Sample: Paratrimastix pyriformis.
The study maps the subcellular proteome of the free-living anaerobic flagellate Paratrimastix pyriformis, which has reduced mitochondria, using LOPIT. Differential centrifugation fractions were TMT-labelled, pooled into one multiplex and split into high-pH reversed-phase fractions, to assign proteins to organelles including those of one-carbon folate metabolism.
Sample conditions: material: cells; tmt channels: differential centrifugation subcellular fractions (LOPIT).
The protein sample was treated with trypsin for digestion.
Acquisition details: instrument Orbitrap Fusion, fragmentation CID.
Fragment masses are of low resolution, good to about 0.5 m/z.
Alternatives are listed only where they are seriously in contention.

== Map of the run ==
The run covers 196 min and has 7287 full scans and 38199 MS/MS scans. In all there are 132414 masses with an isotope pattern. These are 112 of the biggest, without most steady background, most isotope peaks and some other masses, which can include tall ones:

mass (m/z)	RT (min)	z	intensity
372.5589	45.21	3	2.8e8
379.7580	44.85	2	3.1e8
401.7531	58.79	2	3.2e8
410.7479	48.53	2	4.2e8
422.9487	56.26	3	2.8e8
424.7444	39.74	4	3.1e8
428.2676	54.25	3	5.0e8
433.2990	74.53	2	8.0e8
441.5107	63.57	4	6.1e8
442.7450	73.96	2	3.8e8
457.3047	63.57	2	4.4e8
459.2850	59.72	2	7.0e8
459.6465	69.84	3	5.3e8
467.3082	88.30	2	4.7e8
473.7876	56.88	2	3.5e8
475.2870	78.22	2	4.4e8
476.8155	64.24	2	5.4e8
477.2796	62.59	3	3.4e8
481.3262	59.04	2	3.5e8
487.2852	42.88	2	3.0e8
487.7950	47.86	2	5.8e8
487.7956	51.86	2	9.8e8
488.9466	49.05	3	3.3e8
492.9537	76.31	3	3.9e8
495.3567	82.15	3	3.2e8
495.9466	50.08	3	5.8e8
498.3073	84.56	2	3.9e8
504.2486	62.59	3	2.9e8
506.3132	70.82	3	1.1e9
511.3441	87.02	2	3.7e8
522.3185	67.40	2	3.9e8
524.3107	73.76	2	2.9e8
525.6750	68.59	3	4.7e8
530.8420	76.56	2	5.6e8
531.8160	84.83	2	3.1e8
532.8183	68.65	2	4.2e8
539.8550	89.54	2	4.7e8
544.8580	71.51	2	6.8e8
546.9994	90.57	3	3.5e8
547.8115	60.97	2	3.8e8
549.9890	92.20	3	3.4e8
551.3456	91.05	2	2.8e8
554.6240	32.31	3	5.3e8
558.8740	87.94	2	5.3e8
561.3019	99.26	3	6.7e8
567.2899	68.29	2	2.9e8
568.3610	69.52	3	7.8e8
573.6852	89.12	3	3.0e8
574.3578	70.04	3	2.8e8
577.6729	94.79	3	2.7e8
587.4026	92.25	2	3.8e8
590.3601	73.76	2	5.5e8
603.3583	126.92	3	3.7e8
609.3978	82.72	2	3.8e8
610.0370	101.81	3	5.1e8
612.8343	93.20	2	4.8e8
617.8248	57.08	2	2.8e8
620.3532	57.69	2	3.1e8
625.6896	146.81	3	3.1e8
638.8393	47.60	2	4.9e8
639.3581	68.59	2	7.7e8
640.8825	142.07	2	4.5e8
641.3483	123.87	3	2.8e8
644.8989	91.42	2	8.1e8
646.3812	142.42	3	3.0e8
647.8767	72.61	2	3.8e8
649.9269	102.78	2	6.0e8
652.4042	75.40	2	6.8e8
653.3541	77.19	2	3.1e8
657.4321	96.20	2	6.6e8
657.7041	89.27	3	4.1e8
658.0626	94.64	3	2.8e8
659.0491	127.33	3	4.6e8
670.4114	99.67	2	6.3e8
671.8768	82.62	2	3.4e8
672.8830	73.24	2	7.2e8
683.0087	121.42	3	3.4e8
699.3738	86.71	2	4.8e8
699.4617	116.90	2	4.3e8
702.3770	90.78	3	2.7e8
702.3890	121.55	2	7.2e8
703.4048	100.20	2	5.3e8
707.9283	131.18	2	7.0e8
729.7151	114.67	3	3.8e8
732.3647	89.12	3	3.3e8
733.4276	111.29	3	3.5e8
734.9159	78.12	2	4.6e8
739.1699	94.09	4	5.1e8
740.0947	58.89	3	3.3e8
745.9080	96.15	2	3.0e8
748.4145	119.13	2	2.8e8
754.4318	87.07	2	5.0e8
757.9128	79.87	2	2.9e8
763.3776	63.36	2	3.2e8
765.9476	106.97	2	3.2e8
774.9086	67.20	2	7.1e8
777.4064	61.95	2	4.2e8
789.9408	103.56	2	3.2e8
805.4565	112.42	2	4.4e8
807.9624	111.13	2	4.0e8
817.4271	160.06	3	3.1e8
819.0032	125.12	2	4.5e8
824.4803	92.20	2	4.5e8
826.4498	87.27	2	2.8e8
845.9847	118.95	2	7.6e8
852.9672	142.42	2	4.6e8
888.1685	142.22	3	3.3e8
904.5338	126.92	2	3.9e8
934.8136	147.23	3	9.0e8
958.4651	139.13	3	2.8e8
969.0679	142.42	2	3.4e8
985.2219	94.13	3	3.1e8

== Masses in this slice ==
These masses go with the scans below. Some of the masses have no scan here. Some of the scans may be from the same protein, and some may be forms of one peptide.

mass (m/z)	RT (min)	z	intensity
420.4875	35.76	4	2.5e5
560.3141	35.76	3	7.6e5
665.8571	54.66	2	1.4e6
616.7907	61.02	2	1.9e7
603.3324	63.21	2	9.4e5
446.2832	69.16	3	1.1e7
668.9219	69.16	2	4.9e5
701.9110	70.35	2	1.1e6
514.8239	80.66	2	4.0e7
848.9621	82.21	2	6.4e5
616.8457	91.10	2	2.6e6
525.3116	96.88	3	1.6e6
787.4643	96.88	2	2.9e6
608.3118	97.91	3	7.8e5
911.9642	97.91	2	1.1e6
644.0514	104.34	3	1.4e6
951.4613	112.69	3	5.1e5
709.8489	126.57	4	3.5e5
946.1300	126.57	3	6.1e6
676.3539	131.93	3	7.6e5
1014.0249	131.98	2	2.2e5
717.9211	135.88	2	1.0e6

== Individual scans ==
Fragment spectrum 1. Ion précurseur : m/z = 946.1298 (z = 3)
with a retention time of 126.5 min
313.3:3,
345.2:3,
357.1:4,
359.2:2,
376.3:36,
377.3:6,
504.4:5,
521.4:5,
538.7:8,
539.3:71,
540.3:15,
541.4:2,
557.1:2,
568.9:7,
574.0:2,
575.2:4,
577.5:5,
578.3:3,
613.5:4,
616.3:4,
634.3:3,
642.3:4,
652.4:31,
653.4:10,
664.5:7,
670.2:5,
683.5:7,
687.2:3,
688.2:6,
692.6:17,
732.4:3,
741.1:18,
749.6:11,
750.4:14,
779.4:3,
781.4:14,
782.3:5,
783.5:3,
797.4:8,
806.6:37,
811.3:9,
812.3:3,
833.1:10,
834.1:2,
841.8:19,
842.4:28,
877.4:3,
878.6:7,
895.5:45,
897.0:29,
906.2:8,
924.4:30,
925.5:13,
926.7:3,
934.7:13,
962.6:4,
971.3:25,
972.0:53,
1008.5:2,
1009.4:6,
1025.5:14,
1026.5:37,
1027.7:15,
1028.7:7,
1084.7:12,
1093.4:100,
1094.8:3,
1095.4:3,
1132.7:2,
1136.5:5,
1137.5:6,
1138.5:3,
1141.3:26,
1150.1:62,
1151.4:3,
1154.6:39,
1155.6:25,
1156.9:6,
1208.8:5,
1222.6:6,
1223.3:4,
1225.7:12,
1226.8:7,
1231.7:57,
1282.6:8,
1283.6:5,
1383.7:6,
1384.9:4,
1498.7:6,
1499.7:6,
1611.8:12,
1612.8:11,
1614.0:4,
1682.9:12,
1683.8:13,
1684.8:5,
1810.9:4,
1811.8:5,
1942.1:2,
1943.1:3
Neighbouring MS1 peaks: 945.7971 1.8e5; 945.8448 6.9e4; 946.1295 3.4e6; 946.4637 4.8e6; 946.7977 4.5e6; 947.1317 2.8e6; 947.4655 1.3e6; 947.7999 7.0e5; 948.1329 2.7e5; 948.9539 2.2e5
Assignments:
- b16++, 1093.4
- y2, 539.3
- y5, 895.5
- y7, 1154.6
- y6, 1026.5
- b11++, 806.6
- y1, 376.3
- y3, 652.4
- b5, 924.4
- b13-H2O++, 897.0
- y7 isotope, 1155.6
- b14++, 971.3
- b12++ or y12++, 841.8
- b10-H2O++, 741.1
- b9++, 692.6
- y2 isotope, 540.3
- y6 isotope, 1027.7
- y4, 781.4
- b6, 1025.5
- b5 isotope, 925.5
- y12 or b12, 1682.9
- b11, 1611.8
- y8, 1225.7
- b11 isotope, 1612.8
- b10++, 749.6
- b12-H2O++ or y12-H2O++, 833.1
- y3 isotope, 653.4
- b4, 811.3
- b11-H2O++, 797.4
- b8, 1282.6
- y8 isotope, 1226.8
- b10, 1498.7
- b10 isotope, 1499.7
- b9, 1383.7
- y1 isotope, 377.3
- b8 isotope, 1283.6
- y4 isotope, 782.3
- y2-H2O, 521.4
- y8++, 613.5
- b13, 1810.9
- b9 isotope, 1384.9
- y5-H2O, 877.4
- b4 isotope, 812.3
- y1-NH3, 359.2
Top hit: [TMT6plex]-C[Carbamidomethyl]NC[Carbamidomethyl]FLTEQTDLAQMNEIYK[TMT6plex]
Chance of being right: 0.99
From: RidA family protein (PAPYR_7862, A0ABQ8UC34)

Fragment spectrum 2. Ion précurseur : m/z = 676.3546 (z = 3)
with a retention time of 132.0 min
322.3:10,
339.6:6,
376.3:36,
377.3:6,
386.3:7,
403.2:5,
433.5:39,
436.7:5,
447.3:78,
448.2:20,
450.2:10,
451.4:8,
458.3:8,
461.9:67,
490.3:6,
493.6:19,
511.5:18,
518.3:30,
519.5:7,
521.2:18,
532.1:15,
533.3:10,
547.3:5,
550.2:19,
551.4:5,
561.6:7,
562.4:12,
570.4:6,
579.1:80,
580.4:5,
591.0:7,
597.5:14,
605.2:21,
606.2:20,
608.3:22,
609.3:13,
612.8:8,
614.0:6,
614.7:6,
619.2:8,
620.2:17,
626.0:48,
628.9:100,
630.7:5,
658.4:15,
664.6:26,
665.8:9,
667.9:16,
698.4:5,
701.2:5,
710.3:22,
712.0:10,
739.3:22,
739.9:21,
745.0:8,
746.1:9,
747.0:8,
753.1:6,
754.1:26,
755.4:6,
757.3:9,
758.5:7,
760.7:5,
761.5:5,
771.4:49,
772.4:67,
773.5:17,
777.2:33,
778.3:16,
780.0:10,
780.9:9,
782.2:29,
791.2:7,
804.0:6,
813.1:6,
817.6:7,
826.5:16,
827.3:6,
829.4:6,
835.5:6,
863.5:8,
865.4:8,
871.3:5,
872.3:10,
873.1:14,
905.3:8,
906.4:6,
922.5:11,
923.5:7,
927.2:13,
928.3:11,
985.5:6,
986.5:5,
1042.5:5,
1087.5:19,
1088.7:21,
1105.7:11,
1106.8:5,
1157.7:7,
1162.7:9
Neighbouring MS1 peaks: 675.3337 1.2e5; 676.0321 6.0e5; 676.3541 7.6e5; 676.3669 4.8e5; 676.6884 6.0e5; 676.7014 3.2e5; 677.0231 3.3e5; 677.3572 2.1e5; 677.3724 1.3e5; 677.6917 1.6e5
Assignments:
- y2, 447.3
- y7++, 461.9
- y11++, 626.0
- y6++, 433.5
- y1, 376.3
- b6, 777.2
- y3, 518.3
- y13++, 739.3
- y4, 605.2
- y2 isotope, 448.2
- b4, 550.2
- b10-H2O, 1087.5
- y8++, 511.5
- b16++, 826.5
- b6 isotope, 778.3
- b4-H2O, 532.1
- y10++, 597.5
- y7, 922.5
- b13++, 712.0
- b11, 1162.7
- b8, 905.3
- y15++, 863.5
- y6, 865.4
- y3 isotope, 519.5
- y7 isotope, 923.5
- b14++, 755.4
- y1 isotope, 377.3
- y14++, 813.1
- b8 isotope, 906.4
- b3, 403.2
- b4 isotope, 551.4
Top hit: [Acetyl]-MQTFQVGATVGPYSAAK[TMT6plex]
Chance of being right: 0.99
From: RidA family protein (PAPYR_7862, A0ABQ8UC34)

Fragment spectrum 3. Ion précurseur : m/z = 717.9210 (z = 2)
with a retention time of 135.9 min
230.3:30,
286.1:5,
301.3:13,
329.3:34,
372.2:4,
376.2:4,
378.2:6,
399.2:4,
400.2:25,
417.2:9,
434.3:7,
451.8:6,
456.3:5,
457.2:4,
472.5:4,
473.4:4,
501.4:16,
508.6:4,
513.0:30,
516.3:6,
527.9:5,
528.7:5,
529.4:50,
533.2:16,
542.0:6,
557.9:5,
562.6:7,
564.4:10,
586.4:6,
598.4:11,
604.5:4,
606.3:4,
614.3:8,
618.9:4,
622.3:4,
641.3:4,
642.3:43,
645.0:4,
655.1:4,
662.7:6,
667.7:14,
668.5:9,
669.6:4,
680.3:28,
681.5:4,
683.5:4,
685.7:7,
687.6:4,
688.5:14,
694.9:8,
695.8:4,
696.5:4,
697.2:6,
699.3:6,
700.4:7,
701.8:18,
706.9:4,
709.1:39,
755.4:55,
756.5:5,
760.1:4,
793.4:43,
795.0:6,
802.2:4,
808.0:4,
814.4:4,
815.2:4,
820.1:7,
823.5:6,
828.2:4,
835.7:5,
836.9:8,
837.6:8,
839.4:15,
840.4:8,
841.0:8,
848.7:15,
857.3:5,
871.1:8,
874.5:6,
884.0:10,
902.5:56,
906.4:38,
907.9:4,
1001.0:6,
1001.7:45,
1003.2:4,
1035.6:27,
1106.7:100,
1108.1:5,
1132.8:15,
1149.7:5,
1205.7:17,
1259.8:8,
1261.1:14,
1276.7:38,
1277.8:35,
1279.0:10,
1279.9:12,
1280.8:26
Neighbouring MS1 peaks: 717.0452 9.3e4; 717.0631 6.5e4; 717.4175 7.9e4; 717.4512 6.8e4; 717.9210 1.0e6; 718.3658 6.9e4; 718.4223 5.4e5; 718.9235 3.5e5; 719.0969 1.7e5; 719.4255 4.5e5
Assignments: none made
Top hit: unassigned

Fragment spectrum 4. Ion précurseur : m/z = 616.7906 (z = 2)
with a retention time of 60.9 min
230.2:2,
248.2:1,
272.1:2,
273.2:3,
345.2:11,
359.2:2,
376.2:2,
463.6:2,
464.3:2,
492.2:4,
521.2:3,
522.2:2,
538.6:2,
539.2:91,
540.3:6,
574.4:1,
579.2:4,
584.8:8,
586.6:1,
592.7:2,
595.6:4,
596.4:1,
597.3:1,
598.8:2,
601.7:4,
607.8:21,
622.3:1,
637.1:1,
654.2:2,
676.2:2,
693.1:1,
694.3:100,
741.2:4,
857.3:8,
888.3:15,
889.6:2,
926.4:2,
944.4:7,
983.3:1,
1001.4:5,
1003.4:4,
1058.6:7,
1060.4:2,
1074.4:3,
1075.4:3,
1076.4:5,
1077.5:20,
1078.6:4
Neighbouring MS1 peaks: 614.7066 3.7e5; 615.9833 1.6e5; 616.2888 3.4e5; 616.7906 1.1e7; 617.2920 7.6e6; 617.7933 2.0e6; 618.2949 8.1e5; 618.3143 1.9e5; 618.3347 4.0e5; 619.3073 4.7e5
Assignments:
- b4, 694.3
- y5, 539.2
- parent-H2O++, 607.8
- y8, 888.3
- b1, 345.2
- b5, 857.3
- b8, 1058.6
- b6, 944.4
- y5 isotope, 540.3
- b7, 1001.4
- y7, 741.2
- b2, 492.2
- b3, 579.2
- y5-H2O, 521.2
- y3-NH3, 272.1
- y4, 376.2
- y6, 654.2
- a2, 464.3
- b6-H2O, 926.4
Top hit: [TMT6plex]-DFSDYSGGR
Chance of being right: 0.99
From: Uncharacterized protein (PAPYR_9220, A0ABQ8U8U3)

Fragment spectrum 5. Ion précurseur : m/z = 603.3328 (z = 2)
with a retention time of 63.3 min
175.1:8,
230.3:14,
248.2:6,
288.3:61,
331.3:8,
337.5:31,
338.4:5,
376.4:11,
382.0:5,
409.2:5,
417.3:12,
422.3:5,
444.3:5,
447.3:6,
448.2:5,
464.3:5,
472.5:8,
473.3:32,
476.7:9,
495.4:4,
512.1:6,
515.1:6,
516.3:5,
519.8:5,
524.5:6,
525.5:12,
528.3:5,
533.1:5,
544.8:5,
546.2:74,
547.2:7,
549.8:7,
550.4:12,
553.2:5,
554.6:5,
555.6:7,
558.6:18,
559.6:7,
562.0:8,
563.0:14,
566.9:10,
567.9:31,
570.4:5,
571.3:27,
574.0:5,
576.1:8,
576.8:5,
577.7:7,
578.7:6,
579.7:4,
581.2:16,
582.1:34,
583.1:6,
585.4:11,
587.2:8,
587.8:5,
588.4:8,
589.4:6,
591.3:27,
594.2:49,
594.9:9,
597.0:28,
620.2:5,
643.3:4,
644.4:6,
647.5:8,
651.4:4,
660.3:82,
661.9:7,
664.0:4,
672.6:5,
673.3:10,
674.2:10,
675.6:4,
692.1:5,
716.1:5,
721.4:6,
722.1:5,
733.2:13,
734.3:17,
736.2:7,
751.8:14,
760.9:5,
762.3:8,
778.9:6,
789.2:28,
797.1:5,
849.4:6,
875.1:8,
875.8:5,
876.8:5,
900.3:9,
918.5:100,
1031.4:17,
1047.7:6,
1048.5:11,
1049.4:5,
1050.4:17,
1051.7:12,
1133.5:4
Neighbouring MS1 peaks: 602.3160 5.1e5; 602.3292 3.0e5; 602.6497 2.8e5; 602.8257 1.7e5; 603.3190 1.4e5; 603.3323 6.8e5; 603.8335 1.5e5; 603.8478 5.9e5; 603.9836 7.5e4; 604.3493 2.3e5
Assignments:
- b6, 918.5
- b4, 660.3
- y4, 546.2
- y2, 288.3
- parent-H2O++, 594.2
- b5, 789.2
- b7, 1031.4
- y3, 417.3
- b6-H2O, 900.3
- b1, 331.3
- y6, 762.3
- y1, 175.1
- y4 isotope, 547.2
- b2, 444.3
Top hit: [TMT6plex]-TLTDEEIR
Chance of being right: 0.98
From: Down-regulator of transcription 1 (PAPYR_4312, A0ABQ8UNJ5)

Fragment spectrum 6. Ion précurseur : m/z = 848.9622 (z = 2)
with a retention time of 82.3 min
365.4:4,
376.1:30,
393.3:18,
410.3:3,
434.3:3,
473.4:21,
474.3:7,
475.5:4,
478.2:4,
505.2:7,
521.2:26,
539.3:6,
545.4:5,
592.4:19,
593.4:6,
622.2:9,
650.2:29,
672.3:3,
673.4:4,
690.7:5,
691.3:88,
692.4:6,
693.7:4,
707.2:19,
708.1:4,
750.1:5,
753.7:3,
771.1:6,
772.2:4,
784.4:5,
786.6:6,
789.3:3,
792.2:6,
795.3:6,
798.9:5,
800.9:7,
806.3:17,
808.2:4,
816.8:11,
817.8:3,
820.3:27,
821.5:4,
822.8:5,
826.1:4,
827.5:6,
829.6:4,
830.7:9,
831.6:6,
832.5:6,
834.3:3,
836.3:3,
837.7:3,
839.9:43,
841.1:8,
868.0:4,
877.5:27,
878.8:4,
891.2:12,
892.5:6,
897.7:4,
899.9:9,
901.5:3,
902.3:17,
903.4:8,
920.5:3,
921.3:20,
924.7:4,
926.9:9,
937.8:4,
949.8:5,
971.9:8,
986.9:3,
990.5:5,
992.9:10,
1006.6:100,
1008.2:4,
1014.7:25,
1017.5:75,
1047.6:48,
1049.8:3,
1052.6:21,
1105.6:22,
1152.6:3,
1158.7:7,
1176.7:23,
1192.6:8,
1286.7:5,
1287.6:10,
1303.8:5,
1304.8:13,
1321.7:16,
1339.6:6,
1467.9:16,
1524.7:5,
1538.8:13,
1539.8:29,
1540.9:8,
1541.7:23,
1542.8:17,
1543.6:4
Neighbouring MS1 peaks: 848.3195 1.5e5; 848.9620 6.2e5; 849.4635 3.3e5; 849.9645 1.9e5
Assignments:
- b7, 1006.6
- y4, 691.3
- y8, 1047.6
- parent-H2O++, 839.9
- y1, 376.1
- b3, 650.2
- y6, 877.5
- b5, 820.3
- b2, 521.2
- y9, 1176.7
- b8, 1105.6
- y3, 592.4
- b4, 707.2
- b1, 393.3
- y5, 806.3
- b10, 1321.7
- y10, 1304.8
- b6, 891.2
- y10-NH3, 1287.6
- a3, 622.2
- b9, 1192.6
- y2, 505.2
- y9-H2O, 1158.7
- y3 isotope, 593.4
- y4 isotope, 692.4
- y10-H2O, 1286.7
- y7, 990.5
- y4-H2O, 673.4
- b4 isotope, 708.1
- b5 isotope, 821.5
Top hit: [TMT6plex]-YQEGLADVSEK[TMT6plex]
Chance of being right: 0.99
From: Down-regulator of transcription 1 (PAPYR_4312, A0ABQ8UNJ5)

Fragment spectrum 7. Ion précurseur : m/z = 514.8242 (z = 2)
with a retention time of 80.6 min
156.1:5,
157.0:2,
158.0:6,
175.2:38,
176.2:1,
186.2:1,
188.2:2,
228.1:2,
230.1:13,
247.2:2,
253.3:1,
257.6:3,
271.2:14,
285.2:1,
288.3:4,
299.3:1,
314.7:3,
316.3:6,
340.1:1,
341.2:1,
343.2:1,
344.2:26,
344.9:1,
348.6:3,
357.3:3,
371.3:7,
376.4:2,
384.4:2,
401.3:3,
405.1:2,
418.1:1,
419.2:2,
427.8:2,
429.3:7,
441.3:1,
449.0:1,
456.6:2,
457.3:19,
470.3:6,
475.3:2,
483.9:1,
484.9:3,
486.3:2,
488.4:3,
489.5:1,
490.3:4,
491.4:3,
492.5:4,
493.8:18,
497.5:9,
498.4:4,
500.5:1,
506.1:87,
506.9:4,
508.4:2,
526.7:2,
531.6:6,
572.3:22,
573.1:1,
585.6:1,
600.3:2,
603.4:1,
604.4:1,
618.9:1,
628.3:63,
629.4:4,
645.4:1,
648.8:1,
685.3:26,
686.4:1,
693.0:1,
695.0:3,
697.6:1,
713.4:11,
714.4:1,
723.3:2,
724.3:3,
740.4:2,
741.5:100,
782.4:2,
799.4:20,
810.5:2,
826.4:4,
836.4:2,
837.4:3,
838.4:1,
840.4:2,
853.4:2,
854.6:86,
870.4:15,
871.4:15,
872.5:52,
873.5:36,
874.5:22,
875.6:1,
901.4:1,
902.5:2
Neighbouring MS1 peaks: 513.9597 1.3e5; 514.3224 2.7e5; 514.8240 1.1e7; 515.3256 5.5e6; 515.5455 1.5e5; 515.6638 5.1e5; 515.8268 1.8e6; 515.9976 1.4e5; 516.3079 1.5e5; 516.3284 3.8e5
Assignments:
- b5, 741.5
- parent-H2O++, 506.1
- b6, 854.6
- b4, 628.3
- y1, 175.2
- y6, 685.3
- b1, 344.2
- y5, 572.3
- b2, 457.3
- y2-NH3, 271.2
- a5, 713.4
- b3-NH3, 497.5
- a2, 429.3
- y1-NH3, 158.0
- a1, 316.3
- b4 isotope, 629.4
- y2, 288.3
- b6-NH3, 837.4
- y3, 401.3
- b5-NH3, 724.3
- y3-NH3, 384.4
- y6 isotope, 686.4
- b6-NH3 isotope, 838.4
Top hit: [TMT6plex]-NLGNILR
Chance of being right: 0.70
From: RidA family protein (PAPYR_7862, A0ABQ8UC34), if the peptide is right

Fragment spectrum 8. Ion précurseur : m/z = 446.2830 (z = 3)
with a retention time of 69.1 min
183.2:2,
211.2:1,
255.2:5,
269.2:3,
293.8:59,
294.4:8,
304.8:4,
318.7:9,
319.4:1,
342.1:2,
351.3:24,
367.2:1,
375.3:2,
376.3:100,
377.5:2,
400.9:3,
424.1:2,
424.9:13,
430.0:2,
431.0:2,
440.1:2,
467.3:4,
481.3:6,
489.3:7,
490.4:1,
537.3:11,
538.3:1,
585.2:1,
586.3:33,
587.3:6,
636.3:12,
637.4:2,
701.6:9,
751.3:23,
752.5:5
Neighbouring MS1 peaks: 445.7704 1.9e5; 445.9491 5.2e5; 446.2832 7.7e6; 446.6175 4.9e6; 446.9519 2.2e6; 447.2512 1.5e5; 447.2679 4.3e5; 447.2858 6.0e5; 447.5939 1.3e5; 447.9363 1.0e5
Assignments:
- y1 or b5++, 376.3
- y3++, 293.8
- y3, 586.3
- y4++, 351.3
- b5, 751.3
- b6++, 424.9
- b4, 636.3
- b3, 537.3
- y4, 701.6
- b4++, 318.7
- y2, 489.3
- b7++, 481.3
- y3 isotope, 587.3
- b3++, 269.2
- y5++, 400.9
- b4 isotope, 637.4
- b3 isotope, 538.3
- y2 isotope, 490.4
Top hit: [TMT6plex]-HGIVDPLK[TMT6plex]
Chance of being right: 0.99
From: Chaperonin 60 (PAPYR_10635, B0F464)

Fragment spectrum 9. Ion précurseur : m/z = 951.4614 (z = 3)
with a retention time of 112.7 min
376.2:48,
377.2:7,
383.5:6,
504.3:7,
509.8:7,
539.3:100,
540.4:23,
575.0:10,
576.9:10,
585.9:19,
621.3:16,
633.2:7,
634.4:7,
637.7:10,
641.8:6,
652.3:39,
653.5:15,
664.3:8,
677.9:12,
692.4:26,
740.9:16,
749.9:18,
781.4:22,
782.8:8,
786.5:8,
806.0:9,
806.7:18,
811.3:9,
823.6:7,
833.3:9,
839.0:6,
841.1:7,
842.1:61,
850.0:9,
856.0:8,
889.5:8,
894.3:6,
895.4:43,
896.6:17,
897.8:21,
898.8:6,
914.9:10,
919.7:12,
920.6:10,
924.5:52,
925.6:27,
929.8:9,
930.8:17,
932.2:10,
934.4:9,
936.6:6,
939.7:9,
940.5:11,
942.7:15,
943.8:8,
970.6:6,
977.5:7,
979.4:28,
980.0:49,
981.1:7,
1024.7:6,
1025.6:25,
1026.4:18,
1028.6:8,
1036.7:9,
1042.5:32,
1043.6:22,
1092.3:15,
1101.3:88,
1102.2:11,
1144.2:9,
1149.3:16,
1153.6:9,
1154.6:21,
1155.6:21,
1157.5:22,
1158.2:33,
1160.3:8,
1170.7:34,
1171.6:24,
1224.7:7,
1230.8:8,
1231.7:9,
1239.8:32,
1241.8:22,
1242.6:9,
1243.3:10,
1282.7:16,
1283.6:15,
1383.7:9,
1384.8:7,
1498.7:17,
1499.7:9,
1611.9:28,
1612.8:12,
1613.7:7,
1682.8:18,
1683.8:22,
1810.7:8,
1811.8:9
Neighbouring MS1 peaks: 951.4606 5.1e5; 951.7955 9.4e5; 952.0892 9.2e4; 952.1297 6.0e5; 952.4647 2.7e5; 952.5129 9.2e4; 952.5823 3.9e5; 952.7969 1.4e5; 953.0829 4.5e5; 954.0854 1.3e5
Relative to scan 1, this peptide measures about 15.99 Da heavier. Recurring here: scan 1's b10++, b11, b11++, y1, y2, y3, y4 and y5. Moved by the same mass, divided by the ion's charge: scan 1's b14++ to 979.4, b16++ to 1101.3, y6 to 1042.5, y7 to 1170.7, y8 to 1241.8.
Assignments:
- y2, 539.3
- b16++, 1101.3
- b12++, 842.1
- b5, 924.5
- y1, 376.2
- y5, 895.4
- y3, 652.3
- y7, 1170.7
- y6, 1042.5
- b14++, 979.4
- b11, 1611.9
- b5 isotope, 925.6
- b9++, 692.4
- b6 or y6-NH3, 1025.6
- y7 isotope, 1171.6
- y2 isotope, 540.4
- b17++, 1157.5
- y4, 781.4
- b12 isotope, 1683.8
- y8, 1241.8
- y6 isotope, 1043.6
- b7, 1154.6
- y7++, 585.9
- b10++, 749.9
- b11++, 806.7
- b12, 1682.8
- b10, 1498.7
- y5 isotope, 896.6
- b10-H2O++, 740.9
- b8, 1282.7
- b8 isotope, 1283.6
- y3 isotope, 653.5
- y9++, 677.9
- b11 isotope, 1612.8
- y13++, 914.9
- y12++, 850.0
- b4, 811.3
- b9, 1383.7
- b10 isotope, 1499.7
- b15++, 1036.7
- y7-NH3, 1153.6
- y8 isotope, 1242.6
- b3, 664.3
- y8-NH3, 1224.7
- b2, 504.3
- b9 isotope, 1384.8
- y1 isotope, 377.2
- y12-H2O++, 841.1
- b14-H2O++, 970.6
- y6-H2O, 1024.7
- b8++, 641.8
Top hit: [TMT6plex]-C[Carbamidomethyl]NC[Carbamidomethyl]FLTEQTDLAQM[Oxidation]NEIYK[TMT6plex]
Chance of being right: 0.99
From: RidA family protein (PAPYR_7862, A0ABQ8UC34)

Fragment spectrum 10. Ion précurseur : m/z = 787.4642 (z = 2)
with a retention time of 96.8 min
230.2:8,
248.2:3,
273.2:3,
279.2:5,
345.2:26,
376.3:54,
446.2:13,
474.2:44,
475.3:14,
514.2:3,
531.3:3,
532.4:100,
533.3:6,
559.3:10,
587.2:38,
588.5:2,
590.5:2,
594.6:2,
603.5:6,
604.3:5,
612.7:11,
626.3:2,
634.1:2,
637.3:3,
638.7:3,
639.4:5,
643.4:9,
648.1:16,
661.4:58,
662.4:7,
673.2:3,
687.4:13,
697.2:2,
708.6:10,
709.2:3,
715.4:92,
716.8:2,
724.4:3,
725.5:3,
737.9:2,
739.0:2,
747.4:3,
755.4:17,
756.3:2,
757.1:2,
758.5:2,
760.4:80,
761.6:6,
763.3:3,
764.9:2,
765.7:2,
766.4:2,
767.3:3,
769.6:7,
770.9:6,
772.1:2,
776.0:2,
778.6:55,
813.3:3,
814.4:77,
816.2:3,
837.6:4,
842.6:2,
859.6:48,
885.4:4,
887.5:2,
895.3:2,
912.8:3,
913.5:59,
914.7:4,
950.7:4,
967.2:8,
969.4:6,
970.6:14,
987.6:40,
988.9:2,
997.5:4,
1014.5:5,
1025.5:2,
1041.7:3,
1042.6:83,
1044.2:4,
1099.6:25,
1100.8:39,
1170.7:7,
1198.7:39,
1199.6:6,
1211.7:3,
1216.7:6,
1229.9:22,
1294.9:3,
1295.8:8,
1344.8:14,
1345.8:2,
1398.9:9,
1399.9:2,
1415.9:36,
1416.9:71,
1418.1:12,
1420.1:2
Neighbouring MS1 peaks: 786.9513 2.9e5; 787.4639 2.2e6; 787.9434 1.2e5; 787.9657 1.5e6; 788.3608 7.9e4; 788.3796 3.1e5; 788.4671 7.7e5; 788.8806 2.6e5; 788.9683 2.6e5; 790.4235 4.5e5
Assignments:
- y3, 532.4
- b4, 715.4
- b7, 1042.6
- y5, 760.4
- b5, 814.4
- b6, 913.5
- y4, 661.4
- parent-H2O++, 778.6
- y1, 376.3
- y6, 859.6
- b2, 474.2
- y7, 987.6
- b9, 1198.7
- y8, 1100.8
- b3, 587.2
- b1, 345.2
- b8, 1099.6
- y9, 1229.9
- y7-NH3, 970.6
- y2, 475.3
- a4, 687.4
- a2, 446.2
- a3, 559.3
- y4-H2O, 643.4
- a9, 1170.7
- y4 isotope, 662.4
- y3 isotope, 533.3
- b9 isotope, 1199.6
- y9-H2O, 1211.7
- b7-NH3, 1025.5
- y6-NH3, 842.6
Top hit: [TMT6plex]-DELQVVEGVK[TMT6plex]
Chance of being right: 0.99
From: Chaperonin 60 (PAPYR_10635, B0F464)

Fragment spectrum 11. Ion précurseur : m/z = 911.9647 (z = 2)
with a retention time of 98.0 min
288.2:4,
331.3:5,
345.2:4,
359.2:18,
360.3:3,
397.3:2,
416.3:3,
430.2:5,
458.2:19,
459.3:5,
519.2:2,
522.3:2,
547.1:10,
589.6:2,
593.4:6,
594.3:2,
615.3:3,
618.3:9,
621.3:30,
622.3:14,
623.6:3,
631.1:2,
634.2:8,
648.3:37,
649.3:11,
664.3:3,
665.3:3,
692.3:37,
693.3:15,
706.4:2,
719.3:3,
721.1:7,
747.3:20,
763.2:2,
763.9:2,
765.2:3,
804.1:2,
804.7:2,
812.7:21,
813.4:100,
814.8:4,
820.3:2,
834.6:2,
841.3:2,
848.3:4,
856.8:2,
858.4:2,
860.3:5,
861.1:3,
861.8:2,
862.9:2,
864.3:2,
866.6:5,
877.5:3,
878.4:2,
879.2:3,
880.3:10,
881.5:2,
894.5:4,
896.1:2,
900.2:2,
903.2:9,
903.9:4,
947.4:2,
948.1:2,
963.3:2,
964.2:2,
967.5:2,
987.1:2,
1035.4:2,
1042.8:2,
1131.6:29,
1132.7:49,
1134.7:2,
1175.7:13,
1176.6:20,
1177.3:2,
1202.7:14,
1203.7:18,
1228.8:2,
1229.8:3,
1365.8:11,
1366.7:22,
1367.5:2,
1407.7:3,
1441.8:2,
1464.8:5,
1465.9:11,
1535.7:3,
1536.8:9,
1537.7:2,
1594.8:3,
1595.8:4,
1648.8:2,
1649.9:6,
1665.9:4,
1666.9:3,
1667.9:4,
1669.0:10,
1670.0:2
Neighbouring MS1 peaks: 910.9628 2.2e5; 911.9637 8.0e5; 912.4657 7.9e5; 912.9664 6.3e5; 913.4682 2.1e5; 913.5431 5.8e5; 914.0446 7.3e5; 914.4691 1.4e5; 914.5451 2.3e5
Assignments:
- b4, 692.3
- y5, 648.3
- b3, 621.3
- y10, 1131.6
- b2, 458.2
- b1, 359.2
- b4 isotope, 693.3
- b3 isotope, 622.3
- y11, 1202.7
- b9, 1175.7
- y5 isotope, 649.3
- y12, 1365.8
- parent-H2O++, 903.2
- a3, 593.4
- b2 isotope, 459.3
- a1, 331.3
- a2, 430.2
- b6, 860.3
- y13, 1464.8
- y2, 288.2
- b12, 1535.7
- a4, 664.3
- b1 isotope, 360.3
- y6, 763.2
- b7, 947.4
- y8, 963.3
- b13, 1648.8
Top hit: [TMT6plex]-EVYAPASLDC[Carbamidomethyl]AELR
Chance of being right: 0.99
From: Uncharacterized protein (PAPYR_6449, A0ABQ8UHQ2)

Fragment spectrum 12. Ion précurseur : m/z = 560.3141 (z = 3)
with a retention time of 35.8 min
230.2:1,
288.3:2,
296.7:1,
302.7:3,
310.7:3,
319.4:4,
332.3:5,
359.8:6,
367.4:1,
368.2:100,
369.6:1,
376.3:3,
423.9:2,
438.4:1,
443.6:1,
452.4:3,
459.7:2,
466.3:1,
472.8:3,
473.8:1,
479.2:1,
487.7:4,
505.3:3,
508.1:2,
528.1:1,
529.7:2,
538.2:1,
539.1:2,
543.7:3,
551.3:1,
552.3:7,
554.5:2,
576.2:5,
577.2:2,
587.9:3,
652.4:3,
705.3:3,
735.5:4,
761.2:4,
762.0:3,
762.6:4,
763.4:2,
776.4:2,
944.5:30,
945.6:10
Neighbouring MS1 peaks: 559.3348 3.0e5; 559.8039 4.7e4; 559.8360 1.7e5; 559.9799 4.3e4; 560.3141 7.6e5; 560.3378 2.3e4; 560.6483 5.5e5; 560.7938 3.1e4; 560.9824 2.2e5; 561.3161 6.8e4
Assignments:
- b4++, 368.2
- y7, 944.5
- y7 isotope, 945.6
- b8++, 552.3
- y3, 576.2
- b4, 735.5
- b7++, 487.7
- y2, 505.3
- y1, 376.3
- b9++, 587.9
- b3++, 310.7
- b6++, 452.4
- b10++, 652.4
- y4, 705.3
- y7++, 472.8
- y5, 776.4
- y3 isotope, 577.2
Top hit: [TMT6plex]-RPHDPAAEAEK[TMT6plex]
Chance of being right: 0.99
From: RRM domain-containing protein (PAPYR_895, A0ABQ8UY22)

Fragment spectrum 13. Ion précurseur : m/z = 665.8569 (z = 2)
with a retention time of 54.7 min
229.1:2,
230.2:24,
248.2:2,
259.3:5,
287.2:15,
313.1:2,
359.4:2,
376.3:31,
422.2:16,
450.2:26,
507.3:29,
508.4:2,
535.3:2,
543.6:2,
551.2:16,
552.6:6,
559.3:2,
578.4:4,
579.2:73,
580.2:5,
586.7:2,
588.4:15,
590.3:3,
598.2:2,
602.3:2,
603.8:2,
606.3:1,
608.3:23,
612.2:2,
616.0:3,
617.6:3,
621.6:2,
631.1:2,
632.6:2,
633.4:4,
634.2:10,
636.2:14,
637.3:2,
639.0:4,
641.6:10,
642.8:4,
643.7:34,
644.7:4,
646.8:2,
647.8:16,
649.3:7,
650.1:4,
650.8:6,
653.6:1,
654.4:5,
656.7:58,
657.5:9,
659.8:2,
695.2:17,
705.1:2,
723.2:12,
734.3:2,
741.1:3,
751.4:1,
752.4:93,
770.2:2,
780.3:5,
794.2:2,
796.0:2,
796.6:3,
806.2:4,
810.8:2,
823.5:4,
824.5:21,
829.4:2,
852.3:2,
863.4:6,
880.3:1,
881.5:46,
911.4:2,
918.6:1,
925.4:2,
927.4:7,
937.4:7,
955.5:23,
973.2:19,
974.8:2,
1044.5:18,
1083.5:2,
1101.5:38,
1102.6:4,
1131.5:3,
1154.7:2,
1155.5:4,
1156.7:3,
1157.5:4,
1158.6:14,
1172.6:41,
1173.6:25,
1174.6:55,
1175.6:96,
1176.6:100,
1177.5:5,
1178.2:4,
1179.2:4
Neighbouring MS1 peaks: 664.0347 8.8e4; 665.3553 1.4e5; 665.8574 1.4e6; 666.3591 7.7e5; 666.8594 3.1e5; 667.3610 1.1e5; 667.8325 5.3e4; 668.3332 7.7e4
Assignments:
- y5, 752.4
- b3, 579.2
- parent-H2O++, 656.7
- y6, 881.5
- y1, 376.3
- y2, 507.3
- b2, 450.2
- b7, 955.5
- y3, 608.3
- b6, 824.5
- y7, 1044.5
- y4, 695.2
- a2, 422.2
- a3, 551.2
- b1, 287.2
- b5, 723.2
- b7-H2O, 937.4
- y6-H2O, 863.4
- a1, 259.3
- b3 isotope, 580.2
- y3-H2O, 590.3
- y2 isotope, 508.4
Top hit: [TMT6plex]-GYEGSTMK[TMT6plex]
Chance of being right: 0.99
From: RRM domain-containing protein (PAPYR_895, A0ABQ8UY22)

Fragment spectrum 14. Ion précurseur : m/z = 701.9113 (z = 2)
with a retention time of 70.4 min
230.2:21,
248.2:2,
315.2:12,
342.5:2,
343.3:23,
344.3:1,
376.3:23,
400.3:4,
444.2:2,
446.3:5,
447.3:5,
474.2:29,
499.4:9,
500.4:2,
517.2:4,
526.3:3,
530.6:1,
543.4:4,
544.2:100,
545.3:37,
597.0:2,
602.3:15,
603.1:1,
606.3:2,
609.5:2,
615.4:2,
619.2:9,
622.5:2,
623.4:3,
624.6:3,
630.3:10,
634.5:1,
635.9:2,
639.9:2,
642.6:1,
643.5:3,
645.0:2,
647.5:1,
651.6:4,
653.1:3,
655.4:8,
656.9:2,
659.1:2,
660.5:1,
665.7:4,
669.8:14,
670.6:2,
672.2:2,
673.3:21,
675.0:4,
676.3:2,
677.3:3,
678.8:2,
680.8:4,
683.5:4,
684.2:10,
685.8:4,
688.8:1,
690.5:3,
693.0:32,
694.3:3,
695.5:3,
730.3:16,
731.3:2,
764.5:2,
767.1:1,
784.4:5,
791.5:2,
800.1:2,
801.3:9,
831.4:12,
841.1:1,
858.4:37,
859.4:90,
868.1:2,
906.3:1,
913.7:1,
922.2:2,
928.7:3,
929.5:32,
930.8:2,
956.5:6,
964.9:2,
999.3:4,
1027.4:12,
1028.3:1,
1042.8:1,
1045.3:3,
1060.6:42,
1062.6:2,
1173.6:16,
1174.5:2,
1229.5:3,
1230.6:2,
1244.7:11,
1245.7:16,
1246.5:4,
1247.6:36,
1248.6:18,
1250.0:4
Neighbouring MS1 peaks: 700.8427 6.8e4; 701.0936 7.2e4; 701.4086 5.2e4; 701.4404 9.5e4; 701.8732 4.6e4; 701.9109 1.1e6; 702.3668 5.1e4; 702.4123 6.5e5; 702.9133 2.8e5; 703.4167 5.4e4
Assignments:
- y3, 544.2
- b6, 859.4
- y8, 1060.6
- y6, 858.4
- y7, 929.5
- parent-H2O++, 693.0
- b2, 474.2
- y1, 376.3
- b1, 343.3
- y4, 673.3
- b5, 730.3
- b4, 602.3
- a6, 831.4
- b8, 1027.4
- a1, 315.2
- y5, 801.3
- y4-H2O, 655.4
- b7, 956.5
- y5-NH3, 784.4
- y2, 447.3
- a2, 446.3
- a3, 517.2
- y3-H2O, 526.3
- b5 isotope, 731.3
- b4 isotope, 603.1
- b8 isotope, 1028.3
Top hit: [TMT6plex]-LMAGQEPAK[TMT6plex]
Chance of being right: 0.99
From: Uncharacterized protein (PAPYR_6449, A0ABQ8UHQ2)

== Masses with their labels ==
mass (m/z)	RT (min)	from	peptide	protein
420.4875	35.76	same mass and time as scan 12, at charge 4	[TMT6plex]-RPHDPAAEAEK[TMT6plex]	RRM domain-containing protein (A0ABQ8UY22)
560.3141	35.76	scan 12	[TMT6plex]-RPHDPAAEAEK[TMT6plex]	RRM domain-containing protein (A0ABQ8UY22)
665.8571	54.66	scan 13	[TMT6plex]-GYEGSTMK[TMT6plex]	RRM domain-containing protein (A0ABQ8UY22)
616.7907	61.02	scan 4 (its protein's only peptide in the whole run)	[TMT6plex]-DFSDYSGGR	Uncharacterized protein (A0ABQ8U8U3) (rests on one peptide)
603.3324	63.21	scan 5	[TMT6plex]-TLTDEEIR	Down-regulator of transcription 1 (A0ABQ8UNJ5)
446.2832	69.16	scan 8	[TMT6plex]-HGIVDPLK[TMT6plex]	Chaperonin 60 (B0F464)
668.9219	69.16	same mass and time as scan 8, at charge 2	[TMT6plex]-HGIVDPLK[TMT6plex]	Chaperonin 60 (B0F464)
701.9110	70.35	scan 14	[TMT6plex]-LMAGQEPAK[TMT6plex]	Uncharacterized protein (A0ABQ8UHQ2)
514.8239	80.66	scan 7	[TMT6plex]-NLGNILR (uncertain)	RidA family protein (A0ABQ8UC34), if the peptide is right
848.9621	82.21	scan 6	[TMT6plex]-YQEGLADVSEK[TMT6plex]	Down-regulator of transcription 1 (A0ABQ8UNJ5)
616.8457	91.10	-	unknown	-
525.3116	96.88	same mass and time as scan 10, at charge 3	[TMT6plex]-DELQVVEGVK[TMT6plex]	Chaperonin 60 (B0F464)
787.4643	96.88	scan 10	[TMT6plex]-DELQVVEGVK[TMT6plex]	Chaperonin 60 (B0F464)
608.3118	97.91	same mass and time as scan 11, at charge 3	[TMT6plex]-EVYAPASLDC[Carbamidomethyl]AELR	Uncharacterized protein (A0ABQ8UHQ2)
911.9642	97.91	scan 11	[TMT6plex]-EVYAPASLDC[Carbamidomethyl]AELR	Uncharacterized protein (A0ABQ8UHQ2)
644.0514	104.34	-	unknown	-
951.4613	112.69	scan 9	[TMT6plex]-C[Carbamidomethyl]NC[Carbamidomethyl]FLTEQTDLAQM[Oxidation]NEIYK[TMT6plex]	RidA family protein (A0ABQ8UC34)
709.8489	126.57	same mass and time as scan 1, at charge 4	[TMT6plex]-C[Carbamidomethyl]NC[Carbamidomethyl]FLTEQTDLAQMNEIYK[TMT6plex]	RidA family protein (A0ABQ8UC34)
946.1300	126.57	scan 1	[TMT6plex]-C[Carbamidomethyl]NC[Carbamidomethyl]FLTEQTDLAQMNEIYK[TMT6plex]	RidA family protein (A0ABQ8UC34)
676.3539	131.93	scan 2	[Acetyl]-MQTFQVGATVGPYSAAK[TMT6plex]	RidA family protein (A0ABQ8UC34)
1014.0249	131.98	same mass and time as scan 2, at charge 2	[Acetyl]-MQTFQVGATVGPYSAAK[TMT6plex]	RidA family protein (A0ABQ8UC34)
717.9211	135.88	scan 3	unknown	-

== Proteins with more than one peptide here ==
- Scans 1, 2 and 9: 2 peptides of RidA family protein (PAPYR_7862, A0ABQ8UC34). These scans cover residues 1-17 and 70-88 of its 121 residues. Scan 7 may belong here too.
- Scans 5 and 6: 2 peptides of Down-regulator of transcription 1 (PAPYR_4312, A0ABQ8UNJ5). These scans cover residues 112-122 and 140-147 of its 260 residues.
- Scans 8 and 10: 2 peptides of Chaperonin 60 (PAPYR_10635, B0F464). These scans cover residues 200-209 and 511-518 of its 561 residues.
- Scans 11 and 14: 2 peptides of Uncharacterized protein (PAPYR_6449, A0ABQ8UHQ2). These scans cover residues 337-350 and 405-413 of its 499 residues.
- Scans 12 and 13: 2 peptides of RRM domain-containing protein (PAPYR_895, A0ABQ8UY22). These scans cover residues 84-91 and 146-156 of its 330 residues.